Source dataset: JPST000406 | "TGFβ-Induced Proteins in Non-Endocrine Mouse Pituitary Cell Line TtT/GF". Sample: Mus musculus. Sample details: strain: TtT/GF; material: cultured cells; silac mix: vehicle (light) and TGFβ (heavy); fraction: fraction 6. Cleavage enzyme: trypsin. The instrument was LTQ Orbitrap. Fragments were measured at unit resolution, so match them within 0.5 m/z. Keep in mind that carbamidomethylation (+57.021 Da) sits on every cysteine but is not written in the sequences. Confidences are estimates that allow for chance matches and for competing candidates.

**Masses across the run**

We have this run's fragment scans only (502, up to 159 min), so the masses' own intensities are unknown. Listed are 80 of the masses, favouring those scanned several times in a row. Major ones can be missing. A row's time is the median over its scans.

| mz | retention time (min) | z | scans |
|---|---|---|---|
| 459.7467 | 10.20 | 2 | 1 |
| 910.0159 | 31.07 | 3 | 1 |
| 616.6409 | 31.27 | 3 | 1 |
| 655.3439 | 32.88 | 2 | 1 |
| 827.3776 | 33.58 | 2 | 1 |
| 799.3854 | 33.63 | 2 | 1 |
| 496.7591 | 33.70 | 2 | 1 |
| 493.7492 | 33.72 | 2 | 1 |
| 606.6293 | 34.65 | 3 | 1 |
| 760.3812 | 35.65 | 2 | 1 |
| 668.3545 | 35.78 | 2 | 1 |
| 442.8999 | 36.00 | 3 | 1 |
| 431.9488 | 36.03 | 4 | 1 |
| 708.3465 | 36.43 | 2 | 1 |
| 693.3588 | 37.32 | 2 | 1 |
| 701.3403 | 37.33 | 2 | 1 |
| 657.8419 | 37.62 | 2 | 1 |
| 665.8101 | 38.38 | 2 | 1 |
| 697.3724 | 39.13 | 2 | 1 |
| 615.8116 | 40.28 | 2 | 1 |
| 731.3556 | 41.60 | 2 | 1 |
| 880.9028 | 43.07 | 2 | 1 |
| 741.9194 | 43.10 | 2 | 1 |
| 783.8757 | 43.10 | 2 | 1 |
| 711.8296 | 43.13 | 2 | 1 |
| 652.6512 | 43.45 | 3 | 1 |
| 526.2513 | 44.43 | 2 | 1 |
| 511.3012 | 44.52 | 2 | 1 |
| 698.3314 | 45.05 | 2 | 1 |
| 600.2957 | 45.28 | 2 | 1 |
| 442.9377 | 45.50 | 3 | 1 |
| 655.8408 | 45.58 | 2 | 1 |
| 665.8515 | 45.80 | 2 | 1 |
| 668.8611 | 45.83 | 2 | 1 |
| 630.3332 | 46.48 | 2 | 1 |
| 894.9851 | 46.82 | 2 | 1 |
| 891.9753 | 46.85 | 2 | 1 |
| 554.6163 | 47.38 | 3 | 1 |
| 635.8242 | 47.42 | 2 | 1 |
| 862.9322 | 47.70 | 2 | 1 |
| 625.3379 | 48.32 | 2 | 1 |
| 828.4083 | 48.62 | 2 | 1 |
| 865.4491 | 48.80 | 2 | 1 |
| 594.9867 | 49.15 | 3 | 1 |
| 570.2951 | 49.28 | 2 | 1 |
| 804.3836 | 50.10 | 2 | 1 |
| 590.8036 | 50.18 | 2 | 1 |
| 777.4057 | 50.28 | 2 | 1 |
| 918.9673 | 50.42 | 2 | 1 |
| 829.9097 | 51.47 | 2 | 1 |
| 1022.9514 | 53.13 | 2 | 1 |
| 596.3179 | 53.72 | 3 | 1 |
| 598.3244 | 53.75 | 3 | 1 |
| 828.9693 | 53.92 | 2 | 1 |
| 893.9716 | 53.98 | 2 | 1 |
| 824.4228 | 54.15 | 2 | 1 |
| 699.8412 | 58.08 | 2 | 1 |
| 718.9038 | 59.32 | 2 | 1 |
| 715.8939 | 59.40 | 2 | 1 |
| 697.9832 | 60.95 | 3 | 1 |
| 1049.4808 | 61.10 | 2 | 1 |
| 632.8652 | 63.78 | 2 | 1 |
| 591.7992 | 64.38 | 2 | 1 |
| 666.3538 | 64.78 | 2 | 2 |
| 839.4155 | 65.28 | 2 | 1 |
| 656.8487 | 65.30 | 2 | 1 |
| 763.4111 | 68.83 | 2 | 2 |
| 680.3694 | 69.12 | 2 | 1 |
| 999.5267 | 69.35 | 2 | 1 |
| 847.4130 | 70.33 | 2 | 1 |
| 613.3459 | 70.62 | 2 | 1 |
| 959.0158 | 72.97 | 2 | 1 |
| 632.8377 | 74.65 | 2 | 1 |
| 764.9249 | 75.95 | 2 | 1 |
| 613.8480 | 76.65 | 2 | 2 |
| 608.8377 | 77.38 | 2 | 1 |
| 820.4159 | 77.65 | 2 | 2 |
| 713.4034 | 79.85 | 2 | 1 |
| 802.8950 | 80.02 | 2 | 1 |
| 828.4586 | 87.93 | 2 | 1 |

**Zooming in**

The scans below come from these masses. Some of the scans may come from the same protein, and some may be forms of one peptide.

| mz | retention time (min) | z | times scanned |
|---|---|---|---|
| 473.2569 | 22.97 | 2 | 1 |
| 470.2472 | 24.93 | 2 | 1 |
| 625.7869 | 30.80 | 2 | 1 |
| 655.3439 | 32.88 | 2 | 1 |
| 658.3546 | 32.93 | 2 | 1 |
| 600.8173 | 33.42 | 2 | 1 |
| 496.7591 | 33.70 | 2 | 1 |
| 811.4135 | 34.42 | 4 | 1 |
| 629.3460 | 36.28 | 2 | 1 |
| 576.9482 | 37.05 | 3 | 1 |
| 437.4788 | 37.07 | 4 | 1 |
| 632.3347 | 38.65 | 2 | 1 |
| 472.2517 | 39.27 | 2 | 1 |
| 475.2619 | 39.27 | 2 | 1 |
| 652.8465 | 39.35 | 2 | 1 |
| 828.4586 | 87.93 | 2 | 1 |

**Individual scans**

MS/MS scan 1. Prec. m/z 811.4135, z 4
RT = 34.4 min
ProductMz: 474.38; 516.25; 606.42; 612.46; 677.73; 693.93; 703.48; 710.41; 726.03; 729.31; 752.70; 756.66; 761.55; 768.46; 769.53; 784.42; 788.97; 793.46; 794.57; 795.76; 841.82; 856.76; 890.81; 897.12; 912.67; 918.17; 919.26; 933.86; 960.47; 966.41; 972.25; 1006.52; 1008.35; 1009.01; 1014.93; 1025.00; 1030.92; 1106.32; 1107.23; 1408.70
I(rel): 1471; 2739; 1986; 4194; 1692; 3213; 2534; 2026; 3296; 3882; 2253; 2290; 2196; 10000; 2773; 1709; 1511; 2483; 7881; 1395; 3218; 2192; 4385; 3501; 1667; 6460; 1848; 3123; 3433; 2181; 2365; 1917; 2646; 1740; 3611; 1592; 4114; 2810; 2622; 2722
Explained peaks: 918.17 -> y16^2 | 890.81 -> y23^3 | 612.46 -> y16^3 | 1014.93 -> y26^3 | 897.12 -> b15^2 | 726.03 -> y13^2 | 693.93 -> y18^3 | 933.86 -> y24^3 | 1106.32 -> b19^2 | 516.25 -> y9^2 | 1408.70 -> b12 | 703.48 -> y6 | 606.42 -> y5 | 677.73 -> y12^2 | 474.38 -> y4-NH3
Sequence: SLENETLNK(+6.02)EEDCHSPTSK(+6.02)PPK(+6.02)PDQPLK(+6.02)
Reliability: 99%
Protein: Eukaryotic translation initiation factor 4B (Eif4b, Q8BGD9)

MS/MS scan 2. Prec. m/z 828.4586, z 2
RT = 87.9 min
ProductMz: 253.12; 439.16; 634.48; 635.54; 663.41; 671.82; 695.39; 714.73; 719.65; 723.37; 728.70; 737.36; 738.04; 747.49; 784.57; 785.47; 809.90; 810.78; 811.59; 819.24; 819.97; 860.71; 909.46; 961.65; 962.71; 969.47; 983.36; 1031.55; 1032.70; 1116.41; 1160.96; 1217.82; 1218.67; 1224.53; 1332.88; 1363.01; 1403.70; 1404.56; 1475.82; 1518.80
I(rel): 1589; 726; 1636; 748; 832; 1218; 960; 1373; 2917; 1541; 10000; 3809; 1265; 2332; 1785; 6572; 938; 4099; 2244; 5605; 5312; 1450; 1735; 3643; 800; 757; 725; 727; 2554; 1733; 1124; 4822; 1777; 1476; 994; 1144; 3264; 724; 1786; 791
Explained peaks: 819.24 -> precursor-H2O^2 | 1217.82 -> y11 | 961.65 -> y8 | 1403.70 -> y13 | 1032.70 -> y9 | 747.49 -> y6 | 1475.82 -> b14 | 1218.67 -> y11 isotope | 909.46 -> b9 | 634.48 -> y5 | 253.12 -> b2 | 860.71 -> y7 | 1160.96 -> y10 | 1332.88 -> y12 | 695.39 -> b7 | 962.71 -> y8 isotope | 1518.80 -> y14 | 635.54 -> y5 isotope | 439.16 -> b4 | 1404.56 -> y13 isotope
Sequence: HDADGQATLLNLLLR(+6.02)
Reliability: 99%
Protein: 26S proteasome non-ATPase regulatory subunit 3 (Psmd3, P14685)

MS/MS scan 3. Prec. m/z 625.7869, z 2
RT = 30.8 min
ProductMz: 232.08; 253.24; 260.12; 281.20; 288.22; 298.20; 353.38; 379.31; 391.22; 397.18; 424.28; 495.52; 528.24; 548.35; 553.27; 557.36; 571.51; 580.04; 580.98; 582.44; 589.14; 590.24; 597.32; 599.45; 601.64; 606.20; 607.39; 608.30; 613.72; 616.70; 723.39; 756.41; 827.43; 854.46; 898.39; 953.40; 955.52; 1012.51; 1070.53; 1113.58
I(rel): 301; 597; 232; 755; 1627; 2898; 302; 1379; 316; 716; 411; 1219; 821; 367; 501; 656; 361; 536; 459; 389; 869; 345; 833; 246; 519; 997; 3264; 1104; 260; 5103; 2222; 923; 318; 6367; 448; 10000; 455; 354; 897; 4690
Explained peaks: 953.40 -> y9 | 854.46 -> y8 | 616.70 -> precursor-H2O^2 | 1113.58 -> y10 | 298.20 -> b2 | 723.39 -> y7 | 756.41 -> b6 | 1070.53 -> b10 | 528.24 -> b4 | 397.18 -> b3 | 557.36 -> y10^2 | 955.52 -> b9 | 898.39 -> b8 | 424.28 -> y4 | 548.35 -> y10-H2O^2 | 827.43 -> b7
Sequence: HCVMVEAAGDR(+6.02)
Reliability: 99%
Protein: Chaperone Ric-8A (Ric8a, Q3TIR3)

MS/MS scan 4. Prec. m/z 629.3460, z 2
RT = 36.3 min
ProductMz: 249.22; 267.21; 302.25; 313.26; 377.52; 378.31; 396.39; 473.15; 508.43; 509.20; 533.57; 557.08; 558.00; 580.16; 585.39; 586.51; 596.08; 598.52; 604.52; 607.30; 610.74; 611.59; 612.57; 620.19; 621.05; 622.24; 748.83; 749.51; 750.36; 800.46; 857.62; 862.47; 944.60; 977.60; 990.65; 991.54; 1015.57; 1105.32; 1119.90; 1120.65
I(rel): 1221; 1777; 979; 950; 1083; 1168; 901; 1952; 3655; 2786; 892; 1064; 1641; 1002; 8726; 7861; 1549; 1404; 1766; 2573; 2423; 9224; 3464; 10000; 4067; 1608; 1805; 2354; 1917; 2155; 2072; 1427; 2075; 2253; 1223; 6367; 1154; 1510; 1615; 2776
Explained peaks: 620.19 -> precursor-H2O^2 | 991.54 -> y8 | 508.43 -> y4 | 1120.65 -> y9 | 749.51 -> y6 | 977.60 -> b8 | 267.21 -> b2 | 862.47 -> y7 | 249.22 -> b2-H2O | 378.31 -> b3-H2O | 396.39 -> b3
Sequence: HEEILQNLQK(+6.02)
Reliability: 99%
Protein: CAP-Gly domain-containing linker protein 1 (Clip1, Q922J3)

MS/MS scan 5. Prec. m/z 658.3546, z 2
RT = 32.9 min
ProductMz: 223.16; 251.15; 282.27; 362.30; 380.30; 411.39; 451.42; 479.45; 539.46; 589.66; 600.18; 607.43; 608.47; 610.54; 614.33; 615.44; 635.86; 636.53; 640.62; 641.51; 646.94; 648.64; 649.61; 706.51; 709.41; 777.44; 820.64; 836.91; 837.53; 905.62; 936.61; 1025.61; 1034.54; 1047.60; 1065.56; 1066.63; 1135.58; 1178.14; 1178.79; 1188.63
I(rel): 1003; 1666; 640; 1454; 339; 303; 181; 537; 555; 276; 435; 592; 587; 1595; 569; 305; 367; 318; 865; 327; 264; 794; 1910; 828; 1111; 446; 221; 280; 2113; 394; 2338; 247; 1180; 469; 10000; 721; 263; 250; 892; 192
Explained peaks: 1065.56 -> y9 | 936.61 -> y8 | 837.53 -> y7 | 649.61 -> precursor-H2O^2 | 251.15 -> b2 | 610.54 -> y5 | 362.30 -> b3-H2O | 1034.54 -> b9 | 709.41 -> y6 | 223.16 -> a2 | 1178.79 -> y10 | 706.51 -> b6 | 1066.63 -> y9 isotope | 282.27 -> y2 | 607.43 -> b5 | 539.46 -> y4 | 479.45 -> b4 | 1047.60 -> y9-H2O | 777.44 -> b7 | 905.62 -> b8 | 380.30 -> b3 | 411.39 -> y3 | 1135.58 -> b10 | 820.64 -> y7-NH3 | 451.42 -> a4
Sequence: HIEVQVAQETR(+6.02)
Reliability: 99%
Protein: C-Jun-amino-terminal kinase-interacting protein 4 (Spag9, Q58A65)

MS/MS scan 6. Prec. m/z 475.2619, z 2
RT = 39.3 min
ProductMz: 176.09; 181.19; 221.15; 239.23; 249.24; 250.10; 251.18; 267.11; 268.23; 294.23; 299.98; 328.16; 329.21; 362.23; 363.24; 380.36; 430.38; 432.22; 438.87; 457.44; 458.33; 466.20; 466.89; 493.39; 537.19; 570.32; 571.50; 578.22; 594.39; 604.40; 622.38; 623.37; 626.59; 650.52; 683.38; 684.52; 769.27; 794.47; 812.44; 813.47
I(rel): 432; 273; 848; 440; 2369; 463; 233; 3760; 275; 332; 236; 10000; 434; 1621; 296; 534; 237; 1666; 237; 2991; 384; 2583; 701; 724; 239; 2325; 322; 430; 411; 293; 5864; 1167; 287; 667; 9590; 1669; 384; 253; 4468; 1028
Explained peaks: 328.16 -> y2 | 683.38 -> y5 | 622.38 -> b5 | 812.44 -> y6 | 267.11 -> b2 | 457.44 -> y3 | 466.20 -> precursor-H2O^2 | 249.24 -> b2-H2O | 570.32 -> y4 | 684.52 -> y5 isotope | 362.23 -> b3-H2O | 623.37 -> b5 isotope | 813.47 -> y6 isotope | 493.39 -> b4 | 239.23 -> a2 | 594.39 -> a5 | 458.33 -> y3 isotope | 769.27 -> b6 | 571.50 -> y4 isotope | 363.24 -> b3-H2O isotope | 604.40 -> b5-H2O | 181.19 -> y1 | 794.47 -> y6-H2O
Sequence: HELIEFR(+6.02)
Reliability: 99%
Protein: Clathrin heavy chain 1 (Cltc, Q68FD5)

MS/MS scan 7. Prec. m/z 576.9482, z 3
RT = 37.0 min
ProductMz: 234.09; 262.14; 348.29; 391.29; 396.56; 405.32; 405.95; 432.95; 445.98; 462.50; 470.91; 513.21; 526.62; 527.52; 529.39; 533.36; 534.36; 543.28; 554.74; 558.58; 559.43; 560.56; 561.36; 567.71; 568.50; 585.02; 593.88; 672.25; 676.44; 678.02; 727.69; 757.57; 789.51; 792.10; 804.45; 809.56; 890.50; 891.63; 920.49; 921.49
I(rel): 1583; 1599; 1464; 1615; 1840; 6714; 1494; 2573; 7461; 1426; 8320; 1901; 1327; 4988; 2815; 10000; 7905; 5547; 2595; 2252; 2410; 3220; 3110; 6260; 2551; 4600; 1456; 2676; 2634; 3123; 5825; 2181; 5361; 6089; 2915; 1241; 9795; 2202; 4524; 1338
Explained peaks: 470.91 -> b7^2 | 405.32 -> b6^2 | 792.10 -> b12^2 | 727.69 -> b11^2 | 543.28 -> b4 | 789.51 -> y6 | 527.52 -> b8^2 | 585.02 -> b9^2 | 920.49 -> y7 | 678.02 -> b10^2 | 529.39 -> y8^2 | 672.25 -> b5 | 676.44 -> y5 | 593.88 -> y9^2 | 921.49 -> y7 isotope | 809.56 -> b6
Sequence: RKEEEHMIDWVEK
Reliability: 99%
Protein: ATP synthase peripheral stalk subunit b, mitochondrial (Atp5pb, Q9CQQ7)

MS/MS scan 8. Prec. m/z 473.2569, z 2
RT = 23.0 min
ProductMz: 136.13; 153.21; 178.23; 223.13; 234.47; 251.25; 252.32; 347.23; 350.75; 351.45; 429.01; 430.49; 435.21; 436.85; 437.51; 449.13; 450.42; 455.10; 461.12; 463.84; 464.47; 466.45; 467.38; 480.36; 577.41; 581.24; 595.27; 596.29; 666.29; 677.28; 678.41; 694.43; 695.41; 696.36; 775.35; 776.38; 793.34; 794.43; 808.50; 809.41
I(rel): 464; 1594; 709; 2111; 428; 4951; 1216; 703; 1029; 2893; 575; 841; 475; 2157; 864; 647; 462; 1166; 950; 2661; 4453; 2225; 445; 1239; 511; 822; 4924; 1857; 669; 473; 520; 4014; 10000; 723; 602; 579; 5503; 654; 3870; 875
Explained peaks: 695.41 -> y6 | 793.34 -> b7 | 251.25 -> b2 | 595.27 -> b5 | 464.47 -> precursor-H2O^2 | 694.43 -> b6 | 808.50 -> y7 | 351.45 -> y3 | 466.45 -> y4 | 223.13 -> a2 | 596.29 -> b5 isotope | 153.21 -> y1 | 480.36 -> b4 | 252.32 -> y2 | 809.41 -> y7 isotope | 696.36 -> y6 isotope | 347.23 -> b3-H2O | 794.43 -> b7 isotope | 775.35 -> b7-H2O | 678.41 -> y6-NH3 | 577.41 -> b5-H2O | 677.28 -> b6-NH3 | 136.13 -> y1-NH3 | 467.38 -> y4 isotope
Sequence: HLNDDVVK(+6.02)
Reliability: 99%
Protein: Caveolin-1 (Cav1, P49817)

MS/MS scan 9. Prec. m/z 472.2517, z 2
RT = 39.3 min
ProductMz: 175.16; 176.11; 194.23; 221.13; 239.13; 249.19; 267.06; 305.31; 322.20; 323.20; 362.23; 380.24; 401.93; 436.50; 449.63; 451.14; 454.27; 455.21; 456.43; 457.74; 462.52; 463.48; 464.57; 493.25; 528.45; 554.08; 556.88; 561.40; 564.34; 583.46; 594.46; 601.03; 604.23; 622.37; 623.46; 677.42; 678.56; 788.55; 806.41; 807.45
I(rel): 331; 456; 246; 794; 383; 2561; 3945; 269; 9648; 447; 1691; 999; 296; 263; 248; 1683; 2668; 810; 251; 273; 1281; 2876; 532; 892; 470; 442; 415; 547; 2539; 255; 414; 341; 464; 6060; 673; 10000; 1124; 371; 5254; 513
Compared with scan 6, this peptide measures about 6.02 Da lighter. The peaks in common include that scan's b2, b4 and b5. Shifted by that mass: scan 6's y1 to 175.16, y2 to 322.20, y3 to 451.14, y4 to 564.34, y5 to 677.42.
Explained peaks: 677.42 -> y5 | 322.20 -> y2 | 622.37 -> b5 | 806.41 -> y6 | 267.06 -> b2 | 463.48 -> precursor-H2O^2 | 249.19 -> b2-H2O | 564.34 -> y4 | 362.23 -> b3-H2O | 451.14 -> y3 | 678.56 -> y5 isotope | 380.24 -> b3 | 493.25 -> b4 | 623.46 -> b5 isotope | 807.45 -> y6 isotope | 604.23 -> b5-H2O | 239.13 -> a2 | 175.16 -> y1
Sequence: HELIEFR
Reliability: 99%
Protein: Clathrin heavy chain 1 (Cltc, Q68FD5)

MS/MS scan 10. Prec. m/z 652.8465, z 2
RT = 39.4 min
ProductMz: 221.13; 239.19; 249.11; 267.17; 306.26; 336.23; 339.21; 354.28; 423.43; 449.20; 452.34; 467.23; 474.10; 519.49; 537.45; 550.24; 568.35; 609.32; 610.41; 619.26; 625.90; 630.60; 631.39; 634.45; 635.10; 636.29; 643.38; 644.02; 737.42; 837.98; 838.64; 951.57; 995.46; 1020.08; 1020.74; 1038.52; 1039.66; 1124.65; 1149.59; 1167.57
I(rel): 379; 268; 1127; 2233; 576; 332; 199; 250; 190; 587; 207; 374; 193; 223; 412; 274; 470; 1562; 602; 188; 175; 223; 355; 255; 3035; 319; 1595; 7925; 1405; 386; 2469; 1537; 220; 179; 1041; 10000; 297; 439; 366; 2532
Explained peaks: 1038.52 -> y9 | 644.02 -> precursor-H2O^2 | 1167.57 -> y10 | 838.64 -> y7 | 267.17 -> b2 | 951.57 -> y8 | 737.42 -> y6 | 249.11 -> b2-H2O | 1020.74 -> y9-H2O | 449.20 -> b4-H2O | 568.35 -> b5 | 1124.65 -> b10 | 537.45 -> y4 | 467.23 -> b4 | 1149.59 -> y10-H2O | 336.23 -> b3-H2O | 1039.66 -> y9 isotope | 550.24 -> b5-H2O | 239.19 -> a2 | 354.28 -> b3 | 995.46 -> b9
Sequence: HESLTSLNLER(+6.02)
Reliability: 99%
Protein: Protein FAM162A (Fam162a, Q9D6U8)

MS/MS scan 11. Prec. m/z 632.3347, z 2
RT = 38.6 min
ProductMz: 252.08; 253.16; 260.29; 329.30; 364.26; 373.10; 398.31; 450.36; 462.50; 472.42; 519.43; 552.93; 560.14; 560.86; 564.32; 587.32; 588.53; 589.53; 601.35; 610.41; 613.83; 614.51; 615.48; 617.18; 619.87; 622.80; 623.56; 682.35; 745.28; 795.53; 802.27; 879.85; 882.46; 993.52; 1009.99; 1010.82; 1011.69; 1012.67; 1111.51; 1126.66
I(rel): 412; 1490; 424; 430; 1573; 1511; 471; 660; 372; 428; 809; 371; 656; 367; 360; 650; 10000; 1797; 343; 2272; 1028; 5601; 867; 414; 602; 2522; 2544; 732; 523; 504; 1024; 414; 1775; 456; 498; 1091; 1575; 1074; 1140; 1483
Explained peaks: 623.56 -> precursor-H2O^2 | 882.46 -> y8 | 1011.69 -> y9 | 364.26 -> b3-H2O | 373.10 -> b6^2 | 253.16 -> b2 | 1126.66 -> y10 | 1111.51 -> b10 | 1012.67 -> y9 isotope | 802.27 -> b7 | 519.43 -> y5 | 682.35 -> y6 | 450.36 -> b8^2 | 745.28 -> b6 | 795.53 -> y7 | 398.31 -> y7^2 | 993.52 -> y9-H2O | 260.29 -> y5^2 | 252.08 -> y2 | 462.50 -> y4 | 564.32 -> b5-H2O
Sequence: HDESLYGPIVK(+6.02)
Reliability: 99%
Protein: Protein O-glucosyltransferase 2 (Poglut2, Q9JHP7)

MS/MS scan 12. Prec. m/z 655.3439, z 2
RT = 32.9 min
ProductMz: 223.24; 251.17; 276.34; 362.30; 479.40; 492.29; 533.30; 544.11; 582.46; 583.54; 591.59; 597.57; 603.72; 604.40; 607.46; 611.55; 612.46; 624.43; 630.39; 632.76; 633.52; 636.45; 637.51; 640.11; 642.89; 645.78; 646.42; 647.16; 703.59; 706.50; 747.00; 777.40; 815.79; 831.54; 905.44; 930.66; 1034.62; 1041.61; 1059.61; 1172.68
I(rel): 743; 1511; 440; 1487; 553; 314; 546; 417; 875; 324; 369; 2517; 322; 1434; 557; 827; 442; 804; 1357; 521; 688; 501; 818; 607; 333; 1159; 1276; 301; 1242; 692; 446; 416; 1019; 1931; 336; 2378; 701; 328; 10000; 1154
Against scan 5, this peptide measures about 6.02 Da lighter. The peaks in common include that scan's b2, b4, b5, b6, b7, b8 and b9. Shifted by that mass: that scan's y2 to 276.34, y4 to 533.30, y5 to 604.40, y6 to 703.59, y7 to 831.54.
Explained peaks: 1059.61 -> y9 | 930.66 -> y8 | 831.54 -> y7 | 251.17 -> b2 | 362.30 -> b3-H2O | 604.40 -> y5 | 646.42 -> precursor-H2O^2 | 703.59 -> y6 | 1172.68 -> y10 | 223.24 -> a2 | 1034.62 -> b9 | 706.50 -> b6 | 607.46 -> b5 | 479.40 -> b4 | 533.30 -> y4 | 276.34 -> y2 | 777.40 -> b7 | 905.44 -> b8 | 1041.61 -> y9-H2O
Sequence: HIEVQVAQETR
Reliability: 99%
Protein: C-Jun-amino-terminal kinase-interacting protein 4 (Spag9, Q58A65)

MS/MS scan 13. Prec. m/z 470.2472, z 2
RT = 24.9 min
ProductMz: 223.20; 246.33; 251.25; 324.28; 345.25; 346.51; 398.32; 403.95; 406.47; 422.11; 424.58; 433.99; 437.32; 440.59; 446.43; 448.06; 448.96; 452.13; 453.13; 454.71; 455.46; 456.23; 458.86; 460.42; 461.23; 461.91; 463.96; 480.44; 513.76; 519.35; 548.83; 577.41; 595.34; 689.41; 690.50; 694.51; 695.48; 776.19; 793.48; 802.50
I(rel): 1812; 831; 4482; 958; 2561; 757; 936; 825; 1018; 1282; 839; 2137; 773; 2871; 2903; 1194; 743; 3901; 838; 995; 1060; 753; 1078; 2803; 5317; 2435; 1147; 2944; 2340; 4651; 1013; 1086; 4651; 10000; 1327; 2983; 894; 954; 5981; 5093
Relative to scan 8, the neutral mass is about 6.02 Da lighter. The peaks in common include scan 8's b2, b4, b5, b6 and b7. Moved by the same mass: that scan's y2 to 246.33, y4 to 460.42, y6 to 689.41, y7 to 802.50.
Explained peaks: 689.41 -> y6 | 793.48 -> b7 | 461.23 -> precursor-H2O^2 | 802.50 -> y7 | 595.34 -> b5 | 251.25 -> b2 | 694.51 -> b6 | 480.44 -> b4 | 460.42 -> y4 | 345.25 -> y3 or y6^2 | 223.20 -> a2 | 690.50 -> y6 isotope | 577.41 -> b5-H2O | 695.48 -> b6 isotope | 246.33 -> y2
Sequence: HLNDDVVK
Reliability: 99%
Protein: Caveolin-1 (Cav1, P49817)

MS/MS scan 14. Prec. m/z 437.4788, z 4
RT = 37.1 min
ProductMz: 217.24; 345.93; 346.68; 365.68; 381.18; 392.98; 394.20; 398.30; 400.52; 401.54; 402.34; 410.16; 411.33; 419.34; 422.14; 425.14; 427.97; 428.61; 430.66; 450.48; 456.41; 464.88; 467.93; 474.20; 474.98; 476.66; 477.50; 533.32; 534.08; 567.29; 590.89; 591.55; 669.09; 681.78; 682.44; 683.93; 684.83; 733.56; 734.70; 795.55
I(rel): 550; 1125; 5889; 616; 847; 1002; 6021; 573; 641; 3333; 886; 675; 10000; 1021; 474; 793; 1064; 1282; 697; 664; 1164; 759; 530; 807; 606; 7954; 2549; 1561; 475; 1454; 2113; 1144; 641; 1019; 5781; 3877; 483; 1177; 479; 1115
Explained peaks: 411.33 -> b6^2 | 476.66 -> b7^2 | 394.20 -> b9^3 | 682.44 -> y5 | 683.93 -> b10^2 | 590.89 -> b9^2 | 533.32 -> b8^2 | 567.29 -> y4 | 733.56 -> b11^2 | 456.41 -> b10^3 | 795.55 -> y6 | 381.18 -> y3
Sequence: R(+6.02)K(+6.02)EEEHMIDWVEK(+6.02)
Reliability: 99%
Protein: ATP synthase peripheral stalk subunit b, mitochondrial (Atp5pb, Q9CQQ7)

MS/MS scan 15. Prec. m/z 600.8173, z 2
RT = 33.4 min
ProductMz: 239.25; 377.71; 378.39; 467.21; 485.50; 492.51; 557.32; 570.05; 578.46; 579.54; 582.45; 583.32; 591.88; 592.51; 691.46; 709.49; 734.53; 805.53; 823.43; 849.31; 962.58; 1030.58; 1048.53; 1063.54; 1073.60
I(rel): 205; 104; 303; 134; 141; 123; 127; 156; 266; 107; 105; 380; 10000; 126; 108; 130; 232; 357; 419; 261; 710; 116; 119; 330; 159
Explained peaks: 591.88 -> precursor-H2O^2 | 962.58 -> y8 | 823.43 -> b7 | 805.53 -> b7-H2O | 1063.54 -> y9 | 378.39 -> y3 | 578.46 -> b5-H2O | 849.31 -> y7 | 734.53 -> y6 | 239.25 -> b2 | 709.49 -> b6 | 1048.53 -> b9 | 579.54 -> b5-H2O isotope
Sequence: HTLDELNPQK(+6.02)
Reliability: 99%
Protein: 5'-AMP-activated protein kinase catalytic subunit alpha-1 (Prkaa1, Q5EG47)

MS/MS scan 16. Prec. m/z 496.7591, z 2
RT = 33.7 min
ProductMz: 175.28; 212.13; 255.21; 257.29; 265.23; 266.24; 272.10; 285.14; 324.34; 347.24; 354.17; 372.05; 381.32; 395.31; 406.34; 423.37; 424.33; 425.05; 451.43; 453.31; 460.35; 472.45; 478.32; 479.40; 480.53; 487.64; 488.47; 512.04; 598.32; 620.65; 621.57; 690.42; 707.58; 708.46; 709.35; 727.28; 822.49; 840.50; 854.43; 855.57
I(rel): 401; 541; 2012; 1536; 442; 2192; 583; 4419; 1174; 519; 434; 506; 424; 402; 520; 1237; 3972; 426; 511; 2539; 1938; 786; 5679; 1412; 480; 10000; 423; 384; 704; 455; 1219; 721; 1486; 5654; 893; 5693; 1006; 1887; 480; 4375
Explained peaks: 487.64 -> precursor-H2O^2 | 727.28 -> b6 | 708.46 -> y6 | 285.14 -> b2 | 855.57 -> y7 | 266.24 -> y2 | 840.50 -> b7 | 257.29 -> a2 | 621.57 -> y5 | 822.49 -> b7-H2O | 690.42 -> y6-H2O | 598.32 -> b5 | 451.43 -> b4-H2O | 372.05 -> b3 | 354.17 -> b3-H2O | 395.31 -> y3
Sequence: HFSPEELK(+6.02)
Reliability: 99%
Protein: Alpha-crystallin B chain (Cryab, P23927)

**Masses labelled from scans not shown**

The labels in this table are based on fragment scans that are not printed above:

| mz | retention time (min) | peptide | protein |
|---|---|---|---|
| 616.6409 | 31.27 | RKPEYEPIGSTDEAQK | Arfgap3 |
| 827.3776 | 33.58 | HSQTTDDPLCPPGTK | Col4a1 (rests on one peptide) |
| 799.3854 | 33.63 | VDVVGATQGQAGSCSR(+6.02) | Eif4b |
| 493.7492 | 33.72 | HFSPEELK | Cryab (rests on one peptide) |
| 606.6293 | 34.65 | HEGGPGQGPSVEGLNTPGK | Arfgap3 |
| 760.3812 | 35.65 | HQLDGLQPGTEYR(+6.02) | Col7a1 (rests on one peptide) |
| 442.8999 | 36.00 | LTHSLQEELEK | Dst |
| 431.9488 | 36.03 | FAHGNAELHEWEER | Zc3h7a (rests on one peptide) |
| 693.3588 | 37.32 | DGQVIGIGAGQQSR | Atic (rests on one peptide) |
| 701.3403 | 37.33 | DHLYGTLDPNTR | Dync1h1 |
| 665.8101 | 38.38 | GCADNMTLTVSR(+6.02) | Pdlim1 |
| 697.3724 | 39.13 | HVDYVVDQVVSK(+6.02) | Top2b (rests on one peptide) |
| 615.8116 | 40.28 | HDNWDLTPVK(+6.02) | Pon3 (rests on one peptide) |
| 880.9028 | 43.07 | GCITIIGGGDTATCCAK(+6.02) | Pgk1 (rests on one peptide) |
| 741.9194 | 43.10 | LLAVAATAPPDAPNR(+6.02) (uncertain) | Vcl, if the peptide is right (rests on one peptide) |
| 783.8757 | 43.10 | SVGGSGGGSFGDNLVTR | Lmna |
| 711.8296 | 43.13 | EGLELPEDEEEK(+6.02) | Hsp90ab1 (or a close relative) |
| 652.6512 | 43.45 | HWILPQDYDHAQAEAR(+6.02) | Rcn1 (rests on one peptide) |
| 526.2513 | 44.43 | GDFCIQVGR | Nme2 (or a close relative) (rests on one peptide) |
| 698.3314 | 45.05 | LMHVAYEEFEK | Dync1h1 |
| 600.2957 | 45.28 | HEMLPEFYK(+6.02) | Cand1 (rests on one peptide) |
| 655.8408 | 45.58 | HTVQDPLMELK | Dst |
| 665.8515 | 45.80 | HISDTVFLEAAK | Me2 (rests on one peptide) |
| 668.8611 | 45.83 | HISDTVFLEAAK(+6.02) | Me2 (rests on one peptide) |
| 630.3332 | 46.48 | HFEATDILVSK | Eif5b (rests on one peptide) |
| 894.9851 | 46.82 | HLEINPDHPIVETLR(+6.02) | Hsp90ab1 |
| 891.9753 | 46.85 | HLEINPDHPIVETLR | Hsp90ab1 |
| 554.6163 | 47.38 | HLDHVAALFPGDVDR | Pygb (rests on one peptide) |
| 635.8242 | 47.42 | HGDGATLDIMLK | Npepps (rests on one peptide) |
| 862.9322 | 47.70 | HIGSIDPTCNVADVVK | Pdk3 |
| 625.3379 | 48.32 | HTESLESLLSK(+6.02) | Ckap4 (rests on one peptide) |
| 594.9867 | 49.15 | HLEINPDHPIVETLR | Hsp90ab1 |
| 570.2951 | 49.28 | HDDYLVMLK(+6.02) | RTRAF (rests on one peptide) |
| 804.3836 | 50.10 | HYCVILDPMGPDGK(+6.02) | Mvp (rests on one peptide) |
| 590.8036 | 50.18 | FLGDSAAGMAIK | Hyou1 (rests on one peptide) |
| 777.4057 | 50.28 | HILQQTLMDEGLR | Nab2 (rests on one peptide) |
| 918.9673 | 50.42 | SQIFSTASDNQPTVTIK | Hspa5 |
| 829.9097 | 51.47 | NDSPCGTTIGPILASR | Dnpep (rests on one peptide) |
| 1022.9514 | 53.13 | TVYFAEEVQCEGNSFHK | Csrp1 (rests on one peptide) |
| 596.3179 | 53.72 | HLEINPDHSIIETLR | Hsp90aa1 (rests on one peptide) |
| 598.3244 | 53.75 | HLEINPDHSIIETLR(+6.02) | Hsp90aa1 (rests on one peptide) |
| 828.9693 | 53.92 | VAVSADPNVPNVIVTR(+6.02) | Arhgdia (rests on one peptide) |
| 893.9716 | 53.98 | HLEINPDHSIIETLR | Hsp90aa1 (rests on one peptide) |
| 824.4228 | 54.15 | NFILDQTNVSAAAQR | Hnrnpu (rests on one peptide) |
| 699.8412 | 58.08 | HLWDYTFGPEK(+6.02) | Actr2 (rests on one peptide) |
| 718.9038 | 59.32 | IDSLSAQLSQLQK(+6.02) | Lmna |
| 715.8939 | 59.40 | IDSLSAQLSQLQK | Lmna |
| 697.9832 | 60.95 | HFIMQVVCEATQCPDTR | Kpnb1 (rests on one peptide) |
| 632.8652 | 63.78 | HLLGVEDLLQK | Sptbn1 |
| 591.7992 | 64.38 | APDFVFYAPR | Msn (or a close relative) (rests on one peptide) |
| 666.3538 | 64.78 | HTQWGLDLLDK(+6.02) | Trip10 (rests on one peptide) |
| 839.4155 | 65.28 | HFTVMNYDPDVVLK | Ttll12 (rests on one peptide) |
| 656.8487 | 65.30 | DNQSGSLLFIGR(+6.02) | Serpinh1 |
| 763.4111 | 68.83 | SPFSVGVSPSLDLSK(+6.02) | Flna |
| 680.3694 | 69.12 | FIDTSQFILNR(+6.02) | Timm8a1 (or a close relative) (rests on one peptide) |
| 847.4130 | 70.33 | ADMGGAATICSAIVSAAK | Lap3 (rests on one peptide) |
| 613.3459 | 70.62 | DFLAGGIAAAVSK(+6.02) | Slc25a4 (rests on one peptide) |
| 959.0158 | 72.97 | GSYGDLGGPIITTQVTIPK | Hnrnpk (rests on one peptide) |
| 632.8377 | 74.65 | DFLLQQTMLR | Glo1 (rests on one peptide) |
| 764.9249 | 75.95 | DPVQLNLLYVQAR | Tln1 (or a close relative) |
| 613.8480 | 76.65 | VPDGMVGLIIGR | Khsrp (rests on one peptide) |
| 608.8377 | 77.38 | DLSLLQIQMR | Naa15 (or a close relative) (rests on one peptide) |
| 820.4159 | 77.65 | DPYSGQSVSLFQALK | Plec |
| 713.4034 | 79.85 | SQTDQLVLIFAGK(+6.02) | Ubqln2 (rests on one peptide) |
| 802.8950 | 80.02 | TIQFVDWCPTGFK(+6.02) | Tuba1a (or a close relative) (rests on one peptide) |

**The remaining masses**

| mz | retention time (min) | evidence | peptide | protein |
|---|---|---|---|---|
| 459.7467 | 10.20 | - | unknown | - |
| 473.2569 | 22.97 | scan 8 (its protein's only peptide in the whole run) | HLNDDVVK(+6.02) | Cav1 (rests on one peptide) |
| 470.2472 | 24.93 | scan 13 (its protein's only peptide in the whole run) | HLNDDVVK | Cav1 (rests on one peptide) |
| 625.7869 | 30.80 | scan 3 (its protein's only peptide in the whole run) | HCVMVEAAGDR(+6.02) | Ric8a (rests on one peptide) |
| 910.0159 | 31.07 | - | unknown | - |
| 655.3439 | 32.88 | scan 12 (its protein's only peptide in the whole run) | HIEVQVAQETR | Spag9 (rests on one peptide) |
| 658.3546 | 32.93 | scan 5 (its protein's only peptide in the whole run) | HIEVQVAQETR(+6.02) | Spag9 (rests on one peptide) |
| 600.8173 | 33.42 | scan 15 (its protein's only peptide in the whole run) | HTLDELNPQK(+6.02) | Prkaa1 (rests on one peptide) |
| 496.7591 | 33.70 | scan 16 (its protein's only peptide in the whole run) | HFSPEELK(+6.02) | Cryab (rests on one peptide) |
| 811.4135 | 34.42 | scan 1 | SLENETLNK(+6.02)EEDCHSPTSK(+6.02)PPK(+6.02)PDQPLK(+6.02) | Eif4b |
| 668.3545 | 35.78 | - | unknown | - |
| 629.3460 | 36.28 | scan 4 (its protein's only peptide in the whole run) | HEEILQNLQK(+6.02) | Clip1 (rests on one peptide) |
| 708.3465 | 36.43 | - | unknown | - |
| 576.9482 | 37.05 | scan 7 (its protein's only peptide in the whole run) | RKEEEHMIDWVEK | Atp5pb (rests on one peptide) |
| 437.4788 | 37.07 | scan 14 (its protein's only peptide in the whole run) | R(+6.02)K(+6.02)EEEHMIDWVEK(+6.02) | Atp5pb (rests on one peptide) |
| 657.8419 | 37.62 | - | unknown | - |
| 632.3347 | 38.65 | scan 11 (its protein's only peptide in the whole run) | HDESLYGPIVK(+6.02) | Poglut2 (rests on one peptide) |
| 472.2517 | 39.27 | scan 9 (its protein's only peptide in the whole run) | HELIEFR | Cltc (rests on one peptide) |
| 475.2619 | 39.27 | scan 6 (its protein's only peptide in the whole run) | HELIEFR(+6.02) | Cltc (rests on one peptide) |
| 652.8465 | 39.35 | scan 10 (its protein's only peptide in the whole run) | HESLTSLNLER(+6.02) | Fam162a (rests on one peptide) |
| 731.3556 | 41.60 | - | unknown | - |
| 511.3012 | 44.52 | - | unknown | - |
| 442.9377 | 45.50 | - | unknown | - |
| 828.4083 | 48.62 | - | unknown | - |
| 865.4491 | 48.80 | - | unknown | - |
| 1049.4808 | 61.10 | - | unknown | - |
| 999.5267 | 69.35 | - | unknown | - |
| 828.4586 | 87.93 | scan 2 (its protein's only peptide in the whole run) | HDADGQATLLNLLLR(+6.02) | Psmd3 (rests on one peptide) |